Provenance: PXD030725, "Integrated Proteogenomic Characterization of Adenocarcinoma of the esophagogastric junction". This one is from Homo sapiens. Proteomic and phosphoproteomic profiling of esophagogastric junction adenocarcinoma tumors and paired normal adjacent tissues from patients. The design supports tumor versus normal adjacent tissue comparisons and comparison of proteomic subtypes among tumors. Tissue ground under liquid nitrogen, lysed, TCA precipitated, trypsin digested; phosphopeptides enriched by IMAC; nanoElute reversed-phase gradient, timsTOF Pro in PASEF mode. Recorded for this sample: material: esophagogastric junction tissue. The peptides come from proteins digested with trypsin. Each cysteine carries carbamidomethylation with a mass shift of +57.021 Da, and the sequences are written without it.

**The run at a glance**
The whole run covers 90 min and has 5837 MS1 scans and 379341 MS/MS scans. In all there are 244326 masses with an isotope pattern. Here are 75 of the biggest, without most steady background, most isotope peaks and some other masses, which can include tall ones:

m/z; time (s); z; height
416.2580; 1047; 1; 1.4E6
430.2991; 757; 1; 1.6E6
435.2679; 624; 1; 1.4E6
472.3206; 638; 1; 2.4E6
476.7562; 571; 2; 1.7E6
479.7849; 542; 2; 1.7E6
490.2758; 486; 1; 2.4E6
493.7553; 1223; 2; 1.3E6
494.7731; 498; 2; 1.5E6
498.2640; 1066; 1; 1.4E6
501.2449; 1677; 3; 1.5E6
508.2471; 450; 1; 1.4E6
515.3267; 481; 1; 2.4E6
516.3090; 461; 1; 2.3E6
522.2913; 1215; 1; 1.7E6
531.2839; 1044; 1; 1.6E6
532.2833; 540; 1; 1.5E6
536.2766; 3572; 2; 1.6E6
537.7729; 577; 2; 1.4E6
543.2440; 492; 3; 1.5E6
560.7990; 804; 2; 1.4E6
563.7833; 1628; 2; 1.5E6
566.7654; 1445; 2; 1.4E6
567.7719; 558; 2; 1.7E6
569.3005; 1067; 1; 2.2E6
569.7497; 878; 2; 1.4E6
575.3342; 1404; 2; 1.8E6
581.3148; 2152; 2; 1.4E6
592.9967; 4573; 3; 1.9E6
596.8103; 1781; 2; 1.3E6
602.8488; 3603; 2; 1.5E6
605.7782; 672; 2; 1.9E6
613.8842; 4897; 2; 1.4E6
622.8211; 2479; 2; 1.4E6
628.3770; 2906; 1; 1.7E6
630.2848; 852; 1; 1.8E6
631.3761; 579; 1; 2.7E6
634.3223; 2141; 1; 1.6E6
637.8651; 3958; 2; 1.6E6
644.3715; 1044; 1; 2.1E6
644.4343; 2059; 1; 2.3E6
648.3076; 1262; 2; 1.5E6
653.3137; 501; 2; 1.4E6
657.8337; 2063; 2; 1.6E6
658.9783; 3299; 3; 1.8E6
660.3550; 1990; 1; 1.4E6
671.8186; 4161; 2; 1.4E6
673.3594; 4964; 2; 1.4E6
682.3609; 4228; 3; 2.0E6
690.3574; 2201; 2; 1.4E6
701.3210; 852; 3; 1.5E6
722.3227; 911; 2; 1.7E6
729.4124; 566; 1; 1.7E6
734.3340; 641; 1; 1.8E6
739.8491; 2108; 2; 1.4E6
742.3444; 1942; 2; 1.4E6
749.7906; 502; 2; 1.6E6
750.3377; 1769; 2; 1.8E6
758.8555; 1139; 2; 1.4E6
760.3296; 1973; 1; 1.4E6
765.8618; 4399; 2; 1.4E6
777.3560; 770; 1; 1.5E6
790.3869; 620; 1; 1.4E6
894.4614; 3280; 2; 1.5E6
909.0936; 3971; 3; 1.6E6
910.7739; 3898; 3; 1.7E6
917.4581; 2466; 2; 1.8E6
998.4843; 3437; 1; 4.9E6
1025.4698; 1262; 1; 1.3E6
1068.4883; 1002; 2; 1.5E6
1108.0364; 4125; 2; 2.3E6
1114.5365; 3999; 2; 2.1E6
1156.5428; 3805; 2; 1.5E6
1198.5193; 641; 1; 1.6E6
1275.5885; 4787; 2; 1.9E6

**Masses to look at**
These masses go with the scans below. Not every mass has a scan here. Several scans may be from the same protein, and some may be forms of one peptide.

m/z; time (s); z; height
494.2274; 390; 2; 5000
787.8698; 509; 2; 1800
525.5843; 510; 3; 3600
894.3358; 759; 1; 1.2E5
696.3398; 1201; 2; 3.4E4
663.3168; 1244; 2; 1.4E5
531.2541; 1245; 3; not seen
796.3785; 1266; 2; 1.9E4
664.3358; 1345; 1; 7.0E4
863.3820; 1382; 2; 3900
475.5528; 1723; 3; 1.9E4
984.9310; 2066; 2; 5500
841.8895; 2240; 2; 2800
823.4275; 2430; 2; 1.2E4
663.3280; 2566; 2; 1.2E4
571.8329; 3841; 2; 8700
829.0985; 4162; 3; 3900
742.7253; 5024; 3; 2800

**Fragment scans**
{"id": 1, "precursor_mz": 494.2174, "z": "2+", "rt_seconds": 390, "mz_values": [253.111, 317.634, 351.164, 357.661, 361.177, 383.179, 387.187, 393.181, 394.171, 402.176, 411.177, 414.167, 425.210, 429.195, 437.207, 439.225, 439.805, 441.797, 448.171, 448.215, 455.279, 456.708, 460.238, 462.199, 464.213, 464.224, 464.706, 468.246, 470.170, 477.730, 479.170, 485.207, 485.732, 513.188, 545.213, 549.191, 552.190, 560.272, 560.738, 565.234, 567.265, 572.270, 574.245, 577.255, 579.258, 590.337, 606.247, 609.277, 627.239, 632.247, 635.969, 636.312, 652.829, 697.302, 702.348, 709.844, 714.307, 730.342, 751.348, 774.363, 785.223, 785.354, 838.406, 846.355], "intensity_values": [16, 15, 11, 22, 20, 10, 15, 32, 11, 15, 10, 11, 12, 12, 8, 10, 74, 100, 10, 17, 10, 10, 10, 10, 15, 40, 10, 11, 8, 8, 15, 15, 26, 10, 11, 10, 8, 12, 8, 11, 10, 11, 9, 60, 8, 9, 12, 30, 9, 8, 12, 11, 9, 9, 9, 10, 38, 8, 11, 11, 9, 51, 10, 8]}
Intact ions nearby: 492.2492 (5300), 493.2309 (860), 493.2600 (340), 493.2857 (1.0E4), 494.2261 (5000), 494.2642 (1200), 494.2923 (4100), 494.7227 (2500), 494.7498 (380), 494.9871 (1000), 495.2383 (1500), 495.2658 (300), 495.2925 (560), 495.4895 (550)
Peaks accounted for: 361.177 is y3 | 448.215 is y4 | 577.255 is y5 | 714.307 is y6 | 357.661 is y6^2 | 785.354 is y7 | 393.181 is y7^2 | 411.177 is b4 | 697.302 is y6-NH3 | 485.207 is precursor-H2O^2
Leading candidate: MAAHESDAR, probability 98%
Source protein: Eukaryotic translation initiation factor 3 subunit C (EIF3C, Q99613) (or a close relative)

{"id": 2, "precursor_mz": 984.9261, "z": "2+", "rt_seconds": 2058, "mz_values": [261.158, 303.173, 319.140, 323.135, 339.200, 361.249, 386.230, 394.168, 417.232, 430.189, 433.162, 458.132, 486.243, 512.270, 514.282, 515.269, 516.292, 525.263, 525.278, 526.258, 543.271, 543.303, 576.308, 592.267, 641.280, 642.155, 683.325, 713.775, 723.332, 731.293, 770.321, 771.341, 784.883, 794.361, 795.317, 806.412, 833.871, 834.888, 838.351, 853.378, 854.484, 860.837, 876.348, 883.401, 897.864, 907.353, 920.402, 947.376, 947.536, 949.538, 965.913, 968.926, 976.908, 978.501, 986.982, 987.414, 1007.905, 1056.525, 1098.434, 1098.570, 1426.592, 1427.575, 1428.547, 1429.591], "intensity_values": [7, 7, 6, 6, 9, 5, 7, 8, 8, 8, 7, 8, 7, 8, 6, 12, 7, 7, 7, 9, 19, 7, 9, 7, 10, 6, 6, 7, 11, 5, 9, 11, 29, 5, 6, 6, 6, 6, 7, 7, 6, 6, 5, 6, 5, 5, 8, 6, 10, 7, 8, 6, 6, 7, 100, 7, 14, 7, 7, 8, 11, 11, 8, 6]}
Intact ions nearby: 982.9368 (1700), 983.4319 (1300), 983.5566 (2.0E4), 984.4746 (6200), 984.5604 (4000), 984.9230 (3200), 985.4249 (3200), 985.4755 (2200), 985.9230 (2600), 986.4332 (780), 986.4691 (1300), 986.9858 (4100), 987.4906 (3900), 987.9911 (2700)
Peaks accounted for: 795.317 is y7 | 1426.592 is y12 | 713.775 is y12^2 | 770.321 is y13^2 | 920.402 is y17^2 | 430.189 is b5 | 543.271 is b6 | 883.401 is b9 | 525.263 is b6-H2O
Leading candidate: EAGTALPDQYQEDASDMK, probability 90%
Source protein: Suppressor of IKBKE 1 (SIKE1, Q9BRV8)

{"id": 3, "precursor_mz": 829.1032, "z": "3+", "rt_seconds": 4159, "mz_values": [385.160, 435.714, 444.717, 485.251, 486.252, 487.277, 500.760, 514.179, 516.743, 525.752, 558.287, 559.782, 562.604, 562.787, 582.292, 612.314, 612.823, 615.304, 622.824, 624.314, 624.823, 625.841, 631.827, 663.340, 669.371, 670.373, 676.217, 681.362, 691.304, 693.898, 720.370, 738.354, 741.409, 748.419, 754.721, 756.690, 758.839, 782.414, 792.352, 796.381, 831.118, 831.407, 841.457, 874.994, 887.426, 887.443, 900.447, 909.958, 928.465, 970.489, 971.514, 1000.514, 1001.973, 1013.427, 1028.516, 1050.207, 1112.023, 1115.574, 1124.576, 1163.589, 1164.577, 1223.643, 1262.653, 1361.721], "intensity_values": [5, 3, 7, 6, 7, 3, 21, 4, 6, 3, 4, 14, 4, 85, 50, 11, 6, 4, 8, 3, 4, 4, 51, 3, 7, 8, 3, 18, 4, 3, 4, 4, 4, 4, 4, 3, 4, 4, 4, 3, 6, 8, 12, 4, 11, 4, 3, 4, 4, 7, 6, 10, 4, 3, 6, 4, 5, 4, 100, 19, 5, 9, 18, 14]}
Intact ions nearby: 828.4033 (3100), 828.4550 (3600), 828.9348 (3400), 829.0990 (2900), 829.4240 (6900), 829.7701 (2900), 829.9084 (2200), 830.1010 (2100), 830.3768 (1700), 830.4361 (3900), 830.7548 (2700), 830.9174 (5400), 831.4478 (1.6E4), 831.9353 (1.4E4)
Peaks accounted for: 485.251 is y3 | 669.371 is y5 | 841.457 is y7 | 970.489 is y8 | 1124.576 is y10 | 562.787 is y10^2 | 1223.643 is y11 | 612.314 is y11^2 | 887.443 is b7 | 1000.514 is b8 | 500.760 is b8^2 | 1163.589 is b9 | 582.292 is b9^2 | 1262.653 is b10 | 631.827 is b10^2 | 1361.721 is b11 | 681.362 is b11^2 | 435.714 is b7-NH3^2 | 622.824 is b10-H2O^2 | 900.447 is b16-NH3^2
Leading candidate: FRPQQTEIYVVPGETALAFYR, probability 90%
Source protein: Cytochrome c oxidase assembly protein COX11, mitochondrial (COX11, Q9Y6N1)

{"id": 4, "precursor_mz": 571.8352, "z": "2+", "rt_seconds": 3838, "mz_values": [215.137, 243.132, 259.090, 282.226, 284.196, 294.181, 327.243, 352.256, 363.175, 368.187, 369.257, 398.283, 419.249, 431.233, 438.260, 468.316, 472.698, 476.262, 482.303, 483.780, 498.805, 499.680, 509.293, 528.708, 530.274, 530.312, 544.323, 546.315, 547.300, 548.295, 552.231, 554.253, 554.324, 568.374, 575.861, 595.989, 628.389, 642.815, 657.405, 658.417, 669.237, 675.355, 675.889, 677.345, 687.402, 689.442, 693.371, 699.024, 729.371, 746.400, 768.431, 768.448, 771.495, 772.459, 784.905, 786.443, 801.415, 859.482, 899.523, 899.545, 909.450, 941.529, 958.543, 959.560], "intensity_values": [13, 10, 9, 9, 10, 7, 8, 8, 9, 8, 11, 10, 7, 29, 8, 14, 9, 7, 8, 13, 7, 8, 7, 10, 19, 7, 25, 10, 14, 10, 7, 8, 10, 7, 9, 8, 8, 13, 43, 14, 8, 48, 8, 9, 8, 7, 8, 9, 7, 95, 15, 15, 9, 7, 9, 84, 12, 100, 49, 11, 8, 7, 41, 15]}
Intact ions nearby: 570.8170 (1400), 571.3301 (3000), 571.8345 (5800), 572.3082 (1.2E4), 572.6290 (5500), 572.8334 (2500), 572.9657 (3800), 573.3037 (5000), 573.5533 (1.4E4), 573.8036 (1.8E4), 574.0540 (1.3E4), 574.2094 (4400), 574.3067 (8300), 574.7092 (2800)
Peaks accounted for: 363.175 is y3 | 476.262 is y4 | 547.300 is y5 | 675.355 is y6 | 746.400 is y7 | 859.482 is y8 | 958.543 is y9 | 284.196 is b3 | 468.316 is b5 | 530.274 is y5-NH3 | 729.371 is y7-NH3 | 941.529 is y9-NH3
Leading candidate: ALVIAQALGMR, probability 99%
Source protein: Z-DNA-binding protein 1 (ZBP1, Q9H171)

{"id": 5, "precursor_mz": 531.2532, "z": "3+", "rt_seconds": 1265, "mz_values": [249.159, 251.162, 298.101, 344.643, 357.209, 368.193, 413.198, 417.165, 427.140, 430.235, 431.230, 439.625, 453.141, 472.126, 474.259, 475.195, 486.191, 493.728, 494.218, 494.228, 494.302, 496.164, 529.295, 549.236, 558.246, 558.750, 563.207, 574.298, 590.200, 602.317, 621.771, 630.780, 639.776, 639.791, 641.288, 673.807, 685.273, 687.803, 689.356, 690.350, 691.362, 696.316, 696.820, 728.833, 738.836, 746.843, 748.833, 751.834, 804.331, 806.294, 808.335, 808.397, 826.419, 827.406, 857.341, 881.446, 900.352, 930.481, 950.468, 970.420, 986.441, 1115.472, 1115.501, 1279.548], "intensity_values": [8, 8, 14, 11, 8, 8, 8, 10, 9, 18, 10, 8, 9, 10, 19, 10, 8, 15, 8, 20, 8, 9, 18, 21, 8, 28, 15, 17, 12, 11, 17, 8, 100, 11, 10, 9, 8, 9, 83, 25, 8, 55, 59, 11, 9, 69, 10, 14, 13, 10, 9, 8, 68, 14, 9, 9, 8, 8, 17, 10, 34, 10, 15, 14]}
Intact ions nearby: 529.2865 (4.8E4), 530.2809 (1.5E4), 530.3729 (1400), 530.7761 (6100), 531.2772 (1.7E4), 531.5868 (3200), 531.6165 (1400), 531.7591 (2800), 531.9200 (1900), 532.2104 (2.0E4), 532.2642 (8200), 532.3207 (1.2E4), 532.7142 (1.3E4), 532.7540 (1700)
Peaks accounted for: 474.259 is y4 | 602.317 is y5 | 689.356 is y6 | 826.419 is y7 | 986.441 is y8 | 493.728 is y8^2 | 1115.501 is y9 | 558.246 is y9^2 | 639.776 is y10^2 | 696.316 is y11^2 | 746.843 is y12^2 | 808.397 is y7-H2O | 549.236 is y9-H2O^2 | 630.780 is y10-H2O^2 | 687.803 is y11-NH3^2 | 427.140 is int ECH | 453.141 is int YEC | 590.200 is int YECH | 696.820 is y11^2 isotope
Leading candidate: VTLYECHSQGEIR, probability 99%
Source protein: Polycomb protein EED (EED, O75530)

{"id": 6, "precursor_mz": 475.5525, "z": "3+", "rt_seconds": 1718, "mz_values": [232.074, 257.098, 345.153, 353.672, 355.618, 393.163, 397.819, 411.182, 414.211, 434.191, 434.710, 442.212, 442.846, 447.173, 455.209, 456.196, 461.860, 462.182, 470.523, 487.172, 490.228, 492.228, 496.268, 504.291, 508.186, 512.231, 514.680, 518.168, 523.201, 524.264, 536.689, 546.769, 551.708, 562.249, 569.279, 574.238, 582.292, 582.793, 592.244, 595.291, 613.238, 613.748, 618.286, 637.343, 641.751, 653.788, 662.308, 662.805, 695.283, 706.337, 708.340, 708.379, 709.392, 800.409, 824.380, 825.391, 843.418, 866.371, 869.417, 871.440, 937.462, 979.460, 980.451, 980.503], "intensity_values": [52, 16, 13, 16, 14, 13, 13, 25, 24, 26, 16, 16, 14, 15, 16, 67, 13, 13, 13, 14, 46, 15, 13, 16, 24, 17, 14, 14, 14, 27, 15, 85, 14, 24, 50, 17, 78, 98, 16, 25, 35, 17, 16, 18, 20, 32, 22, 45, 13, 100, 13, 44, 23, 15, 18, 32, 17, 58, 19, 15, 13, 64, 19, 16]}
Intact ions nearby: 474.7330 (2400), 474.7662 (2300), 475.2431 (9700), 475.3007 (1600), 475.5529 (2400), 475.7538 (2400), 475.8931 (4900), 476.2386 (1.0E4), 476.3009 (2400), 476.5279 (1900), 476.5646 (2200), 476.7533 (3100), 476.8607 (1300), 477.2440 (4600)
Peaks accounted for: 456.196 is y3 | 569.279 is y4 | 706.337 is y5 | 353.672 is y5^2 | 866.371 is y6 | 979.460 is y7 | 490.228 is y7^2 | 546.769 is y8^2 | 582.292 is y9^2 | 662.308 is y10^2 | 414.211 is int HIY | 524.264 is int ILCH | 574.238 is int CHIY | 582.793 is y9^2 isotope
Leading candidate: TCAILCHIYHH, probability 99%
Source protein: Eukaryotic translation initiation factor 3 subunit C (EIF3C, Q99613) (or a close relative)

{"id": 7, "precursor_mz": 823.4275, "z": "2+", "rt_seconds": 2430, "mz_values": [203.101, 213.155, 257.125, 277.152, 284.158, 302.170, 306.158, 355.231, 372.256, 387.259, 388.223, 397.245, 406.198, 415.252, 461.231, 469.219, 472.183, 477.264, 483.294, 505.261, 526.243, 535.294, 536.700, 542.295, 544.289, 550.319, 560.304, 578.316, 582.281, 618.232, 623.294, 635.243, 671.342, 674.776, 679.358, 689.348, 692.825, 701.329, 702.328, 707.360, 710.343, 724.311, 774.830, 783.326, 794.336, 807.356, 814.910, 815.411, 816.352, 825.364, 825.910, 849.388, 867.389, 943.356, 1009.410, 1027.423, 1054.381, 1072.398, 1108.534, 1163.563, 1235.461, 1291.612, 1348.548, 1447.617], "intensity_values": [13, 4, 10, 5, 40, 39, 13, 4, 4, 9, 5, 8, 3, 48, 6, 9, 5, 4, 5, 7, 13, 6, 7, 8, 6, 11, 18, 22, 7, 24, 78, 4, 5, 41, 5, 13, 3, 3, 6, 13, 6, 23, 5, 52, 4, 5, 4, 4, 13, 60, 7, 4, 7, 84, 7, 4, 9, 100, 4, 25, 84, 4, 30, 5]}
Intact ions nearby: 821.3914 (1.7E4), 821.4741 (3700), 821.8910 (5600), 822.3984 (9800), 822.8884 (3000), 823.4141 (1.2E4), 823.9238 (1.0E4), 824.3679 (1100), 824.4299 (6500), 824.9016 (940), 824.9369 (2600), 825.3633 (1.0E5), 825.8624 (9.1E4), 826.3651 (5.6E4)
Peaks accounted for: 388.223 is y3 | 535.294 is y4 | 1163.563 is y10 | 582.281 is y10^2 | 1291.612 is y11 | 710.343 is y12^2 | 355.231 is b3 | 483.294 is b4 | 701.329 is y12-H2O^2 | 814.910 is precursor-NH3^2 | 815.411 is precursor-NH3^2 isotope
Leading candidate: LIQQPQNASMFVNR, probability 25%; another sequence or form, probability 75%
Source protein: 4-aminobutyrate aminotransferase, mitochondrial (ABAT, P80404), if the peptide is right

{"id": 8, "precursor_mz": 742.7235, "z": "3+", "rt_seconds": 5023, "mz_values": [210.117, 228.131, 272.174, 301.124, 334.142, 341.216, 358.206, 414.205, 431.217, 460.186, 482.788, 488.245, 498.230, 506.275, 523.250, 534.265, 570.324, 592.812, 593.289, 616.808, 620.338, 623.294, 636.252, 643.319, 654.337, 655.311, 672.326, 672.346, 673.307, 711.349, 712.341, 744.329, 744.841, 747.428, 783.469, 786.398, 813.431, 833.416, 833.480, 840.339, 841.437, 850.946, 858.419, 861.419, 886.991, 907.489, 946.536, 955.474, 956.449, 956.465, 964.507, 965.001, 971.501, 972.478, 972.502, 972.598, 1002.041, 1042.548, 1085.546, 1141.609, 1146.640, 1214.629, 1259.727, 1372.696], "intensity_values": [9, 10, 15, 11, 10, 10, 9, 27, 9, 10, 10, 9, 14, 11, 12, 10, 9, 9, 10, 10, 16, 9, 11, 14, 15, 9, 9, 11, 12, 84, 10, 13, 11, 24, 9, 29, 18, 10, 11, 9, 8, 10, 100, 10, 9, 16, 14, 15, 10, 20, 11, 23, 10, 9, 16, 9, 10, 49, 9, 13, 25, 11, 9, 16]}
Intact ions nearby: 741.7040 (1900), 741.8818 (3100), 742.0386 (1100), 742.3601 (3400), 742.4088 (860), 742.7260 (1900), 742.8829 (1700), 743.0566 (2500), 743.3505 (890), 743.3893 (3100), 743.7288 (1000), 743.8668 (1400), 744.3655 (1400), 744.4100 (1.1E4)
Peaks accounted for: 654.337 is y6 | 711.349 is y7 | 858.419 is y8 | 971.501 is y9 | 1042.548 is y10 | 1141.609 is y11 | 786.398 is y15^2 | 972.478 is b8 | 1085.546 is b9 | 841.437 is y16-H2O^2 | 955.474 is y18-NH3^2 | 272.174 is a2
Leading candidate: LWNIQTDTLVAIFGGVEGHR, probability 90%
Source protein: Polycomb protein EED (EED, O75530)

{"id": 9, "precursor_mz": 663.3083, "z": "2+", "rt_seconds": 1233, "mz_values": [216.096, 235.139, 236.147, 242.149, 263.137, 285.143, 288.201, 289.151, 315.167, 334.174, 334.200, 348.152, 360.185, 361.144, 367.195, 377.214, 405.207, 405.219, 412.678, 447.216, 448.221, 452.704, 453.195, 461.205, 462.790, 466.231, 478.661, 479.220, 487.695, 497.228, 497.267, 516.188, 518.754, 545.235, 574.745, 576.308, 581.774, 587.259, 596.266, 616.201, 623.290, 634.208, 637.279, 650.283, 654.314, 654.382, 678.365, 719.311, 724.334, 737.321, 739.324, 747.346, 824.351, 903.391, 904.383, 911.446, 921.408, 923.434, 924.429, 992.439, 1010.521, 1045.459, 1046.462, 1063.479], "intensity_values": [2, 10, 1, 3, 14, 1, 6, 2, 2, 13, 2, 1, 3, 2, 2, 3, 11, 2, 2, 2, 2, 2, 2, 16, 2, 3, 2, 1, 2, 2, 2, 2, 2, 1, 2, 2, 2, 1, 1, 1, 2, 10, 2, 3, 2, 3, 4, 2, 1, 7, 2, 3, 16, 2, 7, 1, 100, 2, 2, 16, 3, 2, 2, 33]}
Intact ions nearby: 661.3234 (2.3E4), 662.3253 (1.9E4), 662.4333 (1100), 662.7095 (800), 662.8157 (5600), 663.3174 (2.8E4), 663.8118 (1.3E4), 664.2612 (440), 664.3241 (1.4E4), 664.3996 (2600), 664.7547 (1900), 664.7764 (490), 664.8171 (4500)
Peaks accounted for: 288.201 is y2 | 650.283 is y5 | 737.321 is y6 | 824.351 is y7 | 412.678 is y7^2 | 921.408 is y8 | 461.205 is y8^2 | 992.439 is y9 | 1063.479 is y10 | 581.774 is y11^2 | 263.137 is b2 | 334.174 is b3 | 405.207 is b4 | 719.311 is y6-H2O | 903.391 is y8-H2O | 904.383 is y8-NH3 | 1045.459 is y10-H2O | 235.139 is a2 | 377.214 is a4 | 242.149 is int VAA | 634.208 is int PSSSCD | 1046.462 is y10-H2O isotope
Leading candidate: YVAAPSSSCDLR, probability 99%
Source protein: Methylthioribose-1-phosphate isomerase (MRI1, Q9BV20)

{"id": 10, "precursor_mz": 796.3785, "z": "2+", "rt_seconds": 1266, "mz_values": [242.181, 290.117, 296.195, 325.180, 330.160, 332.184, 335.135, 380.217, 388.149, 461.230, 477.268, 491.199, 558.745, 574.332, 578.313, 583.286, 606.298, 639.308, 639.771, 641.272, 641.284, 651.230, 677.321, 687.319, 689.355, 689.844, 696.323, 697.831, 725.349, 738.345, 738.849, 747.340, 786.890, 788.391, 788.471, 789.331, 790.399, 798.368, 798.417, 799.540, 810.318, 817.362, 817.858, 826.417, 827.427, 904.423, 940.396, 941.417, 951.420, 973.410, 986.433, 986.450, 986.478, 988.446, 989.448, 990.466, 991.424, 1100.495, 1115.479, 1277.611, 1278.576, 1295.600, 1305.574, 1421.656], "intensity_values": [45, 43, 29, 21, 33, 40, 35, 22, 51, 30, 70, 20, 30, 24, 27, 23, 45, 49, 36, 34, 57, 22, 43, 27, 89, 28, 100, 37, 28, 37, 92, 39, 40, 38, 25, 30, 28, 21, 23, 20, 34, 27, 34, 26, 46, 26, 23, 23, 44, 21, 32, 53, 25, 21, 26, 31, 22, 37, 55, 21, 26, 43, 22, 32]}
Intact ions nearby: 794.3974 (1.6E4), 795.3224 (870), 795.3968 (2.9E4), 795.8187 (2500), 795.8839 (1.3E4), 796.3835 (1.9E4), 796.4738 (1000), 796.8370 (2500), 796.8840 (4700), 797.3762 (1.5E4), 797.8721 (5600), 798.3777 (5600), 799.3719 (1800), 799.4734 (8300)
Same neutral mass as scan 5, in a different charge state and at about the same time. Shared peaks include that scan's y6, y7, y8, y9, y10^2 and y11^2.
Peaks accounted for: 689.355 is y6 | 826.417 is y7 | 986.450 is y8 | 1115.479 is y9 | 1278.576 is y10 | 639.771 is y10^2 | 696.323 is y11^2 | 477.268 is b4 | 687.319 is y11-H2O^2 | 738.345 is y12-NH3^2 | 296.195 is b3-H2O | 1100.495 is b9-H2O
Leading candidate: VTLYECHSQGEIR, probability 99%
Source protein: Polycomb protein EED (EED, O75530)

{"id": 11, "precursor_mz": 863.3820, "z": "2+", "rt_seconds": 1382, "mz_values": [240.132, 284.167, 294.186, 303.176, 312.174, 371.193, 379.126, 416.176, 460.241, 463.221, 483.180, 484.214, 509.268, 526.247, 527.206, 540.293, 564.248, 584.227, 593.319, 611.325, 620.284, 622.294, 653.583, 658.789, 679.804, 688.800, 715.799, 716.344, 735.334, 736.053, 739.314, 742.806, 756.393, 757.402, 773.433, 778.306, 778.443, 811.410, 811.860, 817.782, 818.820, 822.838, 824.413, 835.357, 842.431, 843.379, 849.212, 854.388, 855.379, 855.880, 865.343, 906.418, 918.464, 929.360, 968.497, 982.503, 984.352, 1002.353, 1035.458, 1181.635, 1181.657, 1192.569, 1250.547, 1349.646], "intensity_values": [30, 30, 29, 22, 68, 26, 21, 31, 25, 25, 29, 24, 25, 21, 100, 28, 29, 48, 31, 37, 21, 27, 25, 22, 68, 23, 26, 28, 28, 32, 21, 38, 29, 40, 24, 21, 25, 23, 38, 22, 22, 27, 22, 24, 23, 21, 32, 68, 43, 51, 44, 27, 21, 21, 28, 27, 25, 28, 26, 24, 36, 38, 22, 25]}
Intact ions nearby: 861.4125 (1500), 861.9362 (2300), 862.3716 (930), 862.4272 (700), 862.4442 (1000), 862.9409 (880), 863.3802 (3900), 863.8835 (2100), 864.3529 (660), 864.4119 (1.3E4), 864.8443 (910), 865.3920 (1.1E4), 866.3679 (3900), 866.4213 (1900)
Peaks accounted for: 312.174 is y2 | 540.293 is y4 | 611.325 is y5 | 982.503 is y9 | 622.294 is y11^2 | 679.804 is y12^2 | 483.180 is b4 | 584.227 is b5 | 1002.353 is b9 | 593.319 is y5-H2O | 984.352 is b9-H2O
Leading candidate: [Gln->pyro-Glu]-QQQDTCNSGIADIHR, probability 99%
Source protein: Protein TASOR (TASOR, Q9UK61)

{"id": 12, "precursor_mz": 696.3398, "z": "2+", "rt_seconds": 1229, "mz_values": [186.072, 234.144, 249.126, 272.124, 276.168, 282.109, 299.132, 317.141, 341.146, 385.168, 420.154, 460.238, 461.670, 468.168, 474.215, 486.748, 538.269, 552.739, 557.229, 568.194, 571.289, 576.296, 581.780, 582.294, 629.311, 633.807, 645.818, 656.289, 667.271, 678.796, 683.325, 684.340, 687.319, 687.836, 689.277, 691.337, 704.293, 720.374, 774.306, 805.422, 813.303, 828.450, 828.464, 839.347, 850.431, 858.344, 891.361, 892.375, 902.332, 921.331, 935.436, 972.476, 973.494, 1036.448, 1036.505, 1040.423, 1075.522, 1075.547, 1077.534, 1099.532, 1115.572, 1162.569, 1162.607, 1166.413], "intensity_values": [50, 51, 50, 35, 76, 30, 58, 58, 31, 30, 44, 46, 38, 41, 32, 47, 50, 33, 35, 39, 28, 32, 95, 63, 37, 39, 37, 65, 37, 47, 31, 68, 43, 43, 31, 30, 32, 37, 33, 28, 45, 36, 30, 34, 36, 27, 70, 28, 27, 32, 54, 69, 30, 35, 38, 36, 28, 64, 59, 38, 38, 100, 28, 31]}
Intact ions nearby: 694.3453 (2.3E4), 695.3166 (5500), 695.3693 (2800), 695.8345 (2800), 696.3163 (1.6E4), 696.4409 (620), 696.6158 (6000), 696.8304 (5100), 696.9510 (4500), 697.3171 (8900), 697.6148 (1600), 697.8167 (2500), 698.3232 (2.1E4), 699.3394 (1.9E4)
Peaks accounted for: none
Leading candidate: unknown

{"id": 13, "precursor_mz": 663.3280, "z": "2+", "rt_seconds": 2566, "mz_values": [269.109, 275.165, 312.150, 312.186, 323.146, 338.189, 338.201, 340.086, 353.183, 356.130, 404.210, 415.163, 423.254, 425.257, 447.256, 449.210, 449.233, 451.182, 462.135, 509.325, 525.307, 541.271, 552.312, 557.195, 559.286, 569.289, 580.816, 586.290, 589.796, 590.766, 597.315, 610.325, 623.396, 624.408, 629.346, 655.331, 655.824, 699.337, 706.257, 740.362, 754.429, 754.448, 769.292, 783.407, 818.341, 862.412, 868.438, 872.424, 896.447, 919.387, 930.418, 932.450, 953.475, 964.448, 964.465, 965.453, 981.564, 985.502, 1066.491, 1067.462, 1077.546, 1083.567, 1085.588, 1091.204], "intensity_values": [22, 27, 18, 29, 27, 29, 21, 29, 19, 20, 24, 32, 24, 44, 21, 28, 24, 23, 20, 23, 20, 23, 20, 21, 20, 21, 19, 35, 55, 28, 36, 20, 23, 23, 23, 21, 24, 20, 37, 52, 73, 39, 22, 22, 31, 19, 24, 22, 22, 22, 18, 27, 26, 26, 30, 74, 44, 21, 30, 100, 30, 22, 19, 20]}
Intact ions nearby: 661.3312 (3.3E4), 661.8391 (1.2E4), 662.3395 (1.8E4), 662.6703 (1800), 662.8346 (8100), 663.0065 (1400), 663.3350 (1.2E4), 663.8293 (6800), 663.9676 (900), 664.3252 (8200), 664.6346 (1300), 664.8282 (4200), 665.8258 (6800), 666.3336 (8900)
Peaks accounted for: 740.362 is y6 | 964.448 is y8 | 1077.546 is y9 | 589.796 is y10^2 | 449.233 is b4 | 586.290 is b5 | 699.337 is b6-H2O
Leading candidate: FTISHMYADIK, probability 90%
Source protein: General transcription factor IIH subunit 1 (GTF2H1, P32780)

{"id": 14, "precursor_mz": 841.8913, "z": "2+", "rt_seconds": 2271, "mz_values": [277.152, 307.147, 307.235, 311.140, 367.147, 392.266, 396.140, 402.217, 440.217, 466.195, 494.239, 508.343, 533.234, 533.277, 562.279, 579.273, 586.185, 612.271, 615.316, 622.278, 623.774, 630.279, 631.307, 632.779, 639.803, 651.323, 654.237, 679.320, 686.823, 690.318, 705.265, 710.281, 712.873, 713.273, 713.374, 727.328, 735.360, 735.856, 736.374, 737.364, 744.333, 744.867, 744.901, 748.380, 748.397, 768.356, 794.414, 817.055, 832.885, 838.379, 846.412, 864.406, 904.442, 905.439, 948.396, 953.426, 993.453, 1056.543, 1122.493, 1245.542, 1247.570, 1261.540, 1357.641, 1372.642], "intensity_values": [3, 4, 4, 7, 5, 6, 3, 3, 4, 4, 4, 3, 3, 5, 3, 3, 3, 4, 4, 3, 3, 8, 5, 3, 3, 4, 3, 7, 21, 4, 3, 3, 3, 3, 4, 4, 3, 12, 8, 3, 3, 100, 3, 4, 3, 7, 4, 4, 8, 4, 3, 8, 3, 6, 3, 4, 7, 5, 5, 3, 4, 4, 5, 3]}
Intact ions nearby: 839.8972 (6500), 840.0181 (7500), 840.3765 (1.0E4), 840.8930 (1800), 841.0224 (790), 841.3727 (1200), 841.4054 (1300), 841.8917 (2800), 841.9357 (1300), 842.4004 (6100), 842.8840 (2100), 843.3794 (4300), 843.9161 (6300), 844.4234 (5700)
Peaks accounted for: 307.147 is y2 | 735.360 is y6 | 864.406 is y7 | 993.453 is y8 | 1122.493 is y9 | 630.279 is y10^2 | 1372.642 is y11 | 686.823 is y11^2 | 768.356 is y12^2 | 311.140 is b2 | 690.318 is b5 | 948.396 is b7 | 402.217 is y3-H2O | 846.412 is y7-H2O | 1245.542 is b10-H2O | 832.885 is precursor-H2O^2
Leading candidate: FYIHEEEESVLCK, probability 99%
Source protein: Protein TASOR (TASOR, Q9UK61)

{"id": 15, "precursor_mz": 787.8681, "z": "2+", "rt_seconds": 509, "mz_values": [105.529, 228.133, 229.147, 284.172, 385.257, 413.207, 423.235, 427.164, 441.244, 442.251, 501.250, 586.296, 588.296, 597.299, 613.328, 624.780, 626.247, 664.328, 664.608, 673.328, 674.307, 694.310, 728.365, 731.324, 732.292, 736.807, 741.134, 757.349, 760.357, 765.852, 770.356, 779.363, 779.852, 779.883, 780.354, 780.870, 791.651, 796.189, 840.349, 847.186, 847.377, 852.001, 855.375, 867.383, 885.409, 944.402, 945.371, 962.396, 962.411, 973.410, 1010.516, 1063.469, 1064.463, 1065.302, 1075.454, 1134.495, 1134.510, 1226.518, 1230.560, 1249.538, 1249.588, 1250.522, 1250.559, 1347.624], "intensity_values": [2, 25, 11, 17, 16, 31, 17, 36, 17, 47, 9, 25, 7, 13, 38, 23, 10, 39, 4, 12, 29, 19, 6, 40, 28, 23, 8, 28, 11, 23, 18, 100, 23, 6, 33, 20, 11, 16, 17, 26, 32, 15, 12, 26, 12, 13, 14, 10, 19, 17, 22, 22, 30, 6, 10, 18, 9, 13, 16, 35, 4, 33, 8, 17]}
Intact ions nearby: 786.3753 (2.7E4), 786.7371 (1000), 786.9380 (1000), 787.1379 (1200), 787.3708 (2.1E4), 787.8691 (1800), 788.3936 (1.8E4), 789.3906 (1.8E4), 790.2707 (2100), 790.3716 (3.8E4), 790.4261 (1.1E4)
Peaks accounted for: 284.172 is y2 | 586.296 is y5 | 673.328 is y6 | 760.357 is y7 | 847.377 is y8 | 962.411 is y9 | 1063.469 is y10 | 1134.495 is y11 | 624.780 is y12^2 | 1347.624 is y13 | 674.307 is y13^2 | 731.324 is y14^2 | 228.133 is b2 | 441.244 is b4 | 613.328 is b6 | 728.365 is b7 | 944.402 is y9-H2O | 423.235 is b4-H2O | 885.409 is b9-NH3 | 779.363 is precursor-NH3^2
Leading candidate: LNVNATDSSSTSNHK, probability 99%
Source protein: General transcription factor IIH subunit 1 (GTF2H1, P32780)

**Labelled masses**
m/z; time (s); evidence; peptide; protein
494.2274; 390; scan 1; MAAHESDAR; EIF3C (or a close relative)
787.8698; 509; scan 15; LNVNATDSSSTSNHK; GTF2H1
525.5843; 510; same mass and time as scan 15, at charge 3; LNVNATDSSSTSNHK; GTF2H1
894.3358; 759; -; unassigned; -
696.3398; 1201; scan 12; unassigned; -
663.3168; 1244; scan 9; YVAAPSSSCDLR; MRI1
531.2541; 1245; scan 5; VTLYECHSQGEIR; EED
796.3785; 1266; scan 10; VTLYECHSQGEIR; EED
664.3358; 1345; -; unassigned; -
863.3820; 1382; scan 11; [Gln->pyro-Glu]-QQQDTCNSGIADIHR; TASOR
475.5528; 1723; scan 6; TCAILCHIYHH; EIF3C (or a close relative)
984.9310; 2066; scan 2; EAGTALPDQYQEDASDMK; SIKE1
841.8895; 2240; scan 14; FYIHEEEESVLCK; TASOR
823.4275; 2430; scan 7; LIQQPQNASMFVNR (only a guess); ABAT, if the peptide is right
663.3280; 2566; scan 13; FTISHMYADIK; GTF2H1
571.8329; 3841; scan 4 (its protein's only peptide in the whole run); ALVIAQALGMR; ZBP1 (rests on one peptide)
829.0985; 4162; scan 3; FRPQQTEIYVVPGETALAFYR; COX11
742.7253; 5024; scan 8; LWNIQTDTLVAIFGGVEGHR; EED

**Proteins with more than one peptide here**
- Scans 1 and 6: 2 peptides of Eukaryotic translation initiation factor 3 subunit C (EIF3C, Q99613). These scans cover residues 566-576 and 698-706 of its 913 residues. Each could also come from a close relative.
- Scans 5, 8 and 10: 2 peptides of Polycomb protein EED (EED, O75530). These scans cover residues 121-133 and 217-236 of its 441 residues.
- Scans 11 and 14: 2 peptides of Protein TASOR (TASOR, Q9UK61). These scans cover residues 756-770 and 1234-1246 of its 1670 residues.
- Scans 13 and 15: 2 peptides of General transcription factor IIH subunit 1 (GTF2H1, P32780). These scans cover residues 41-51 and 147-161 of its 548 residues.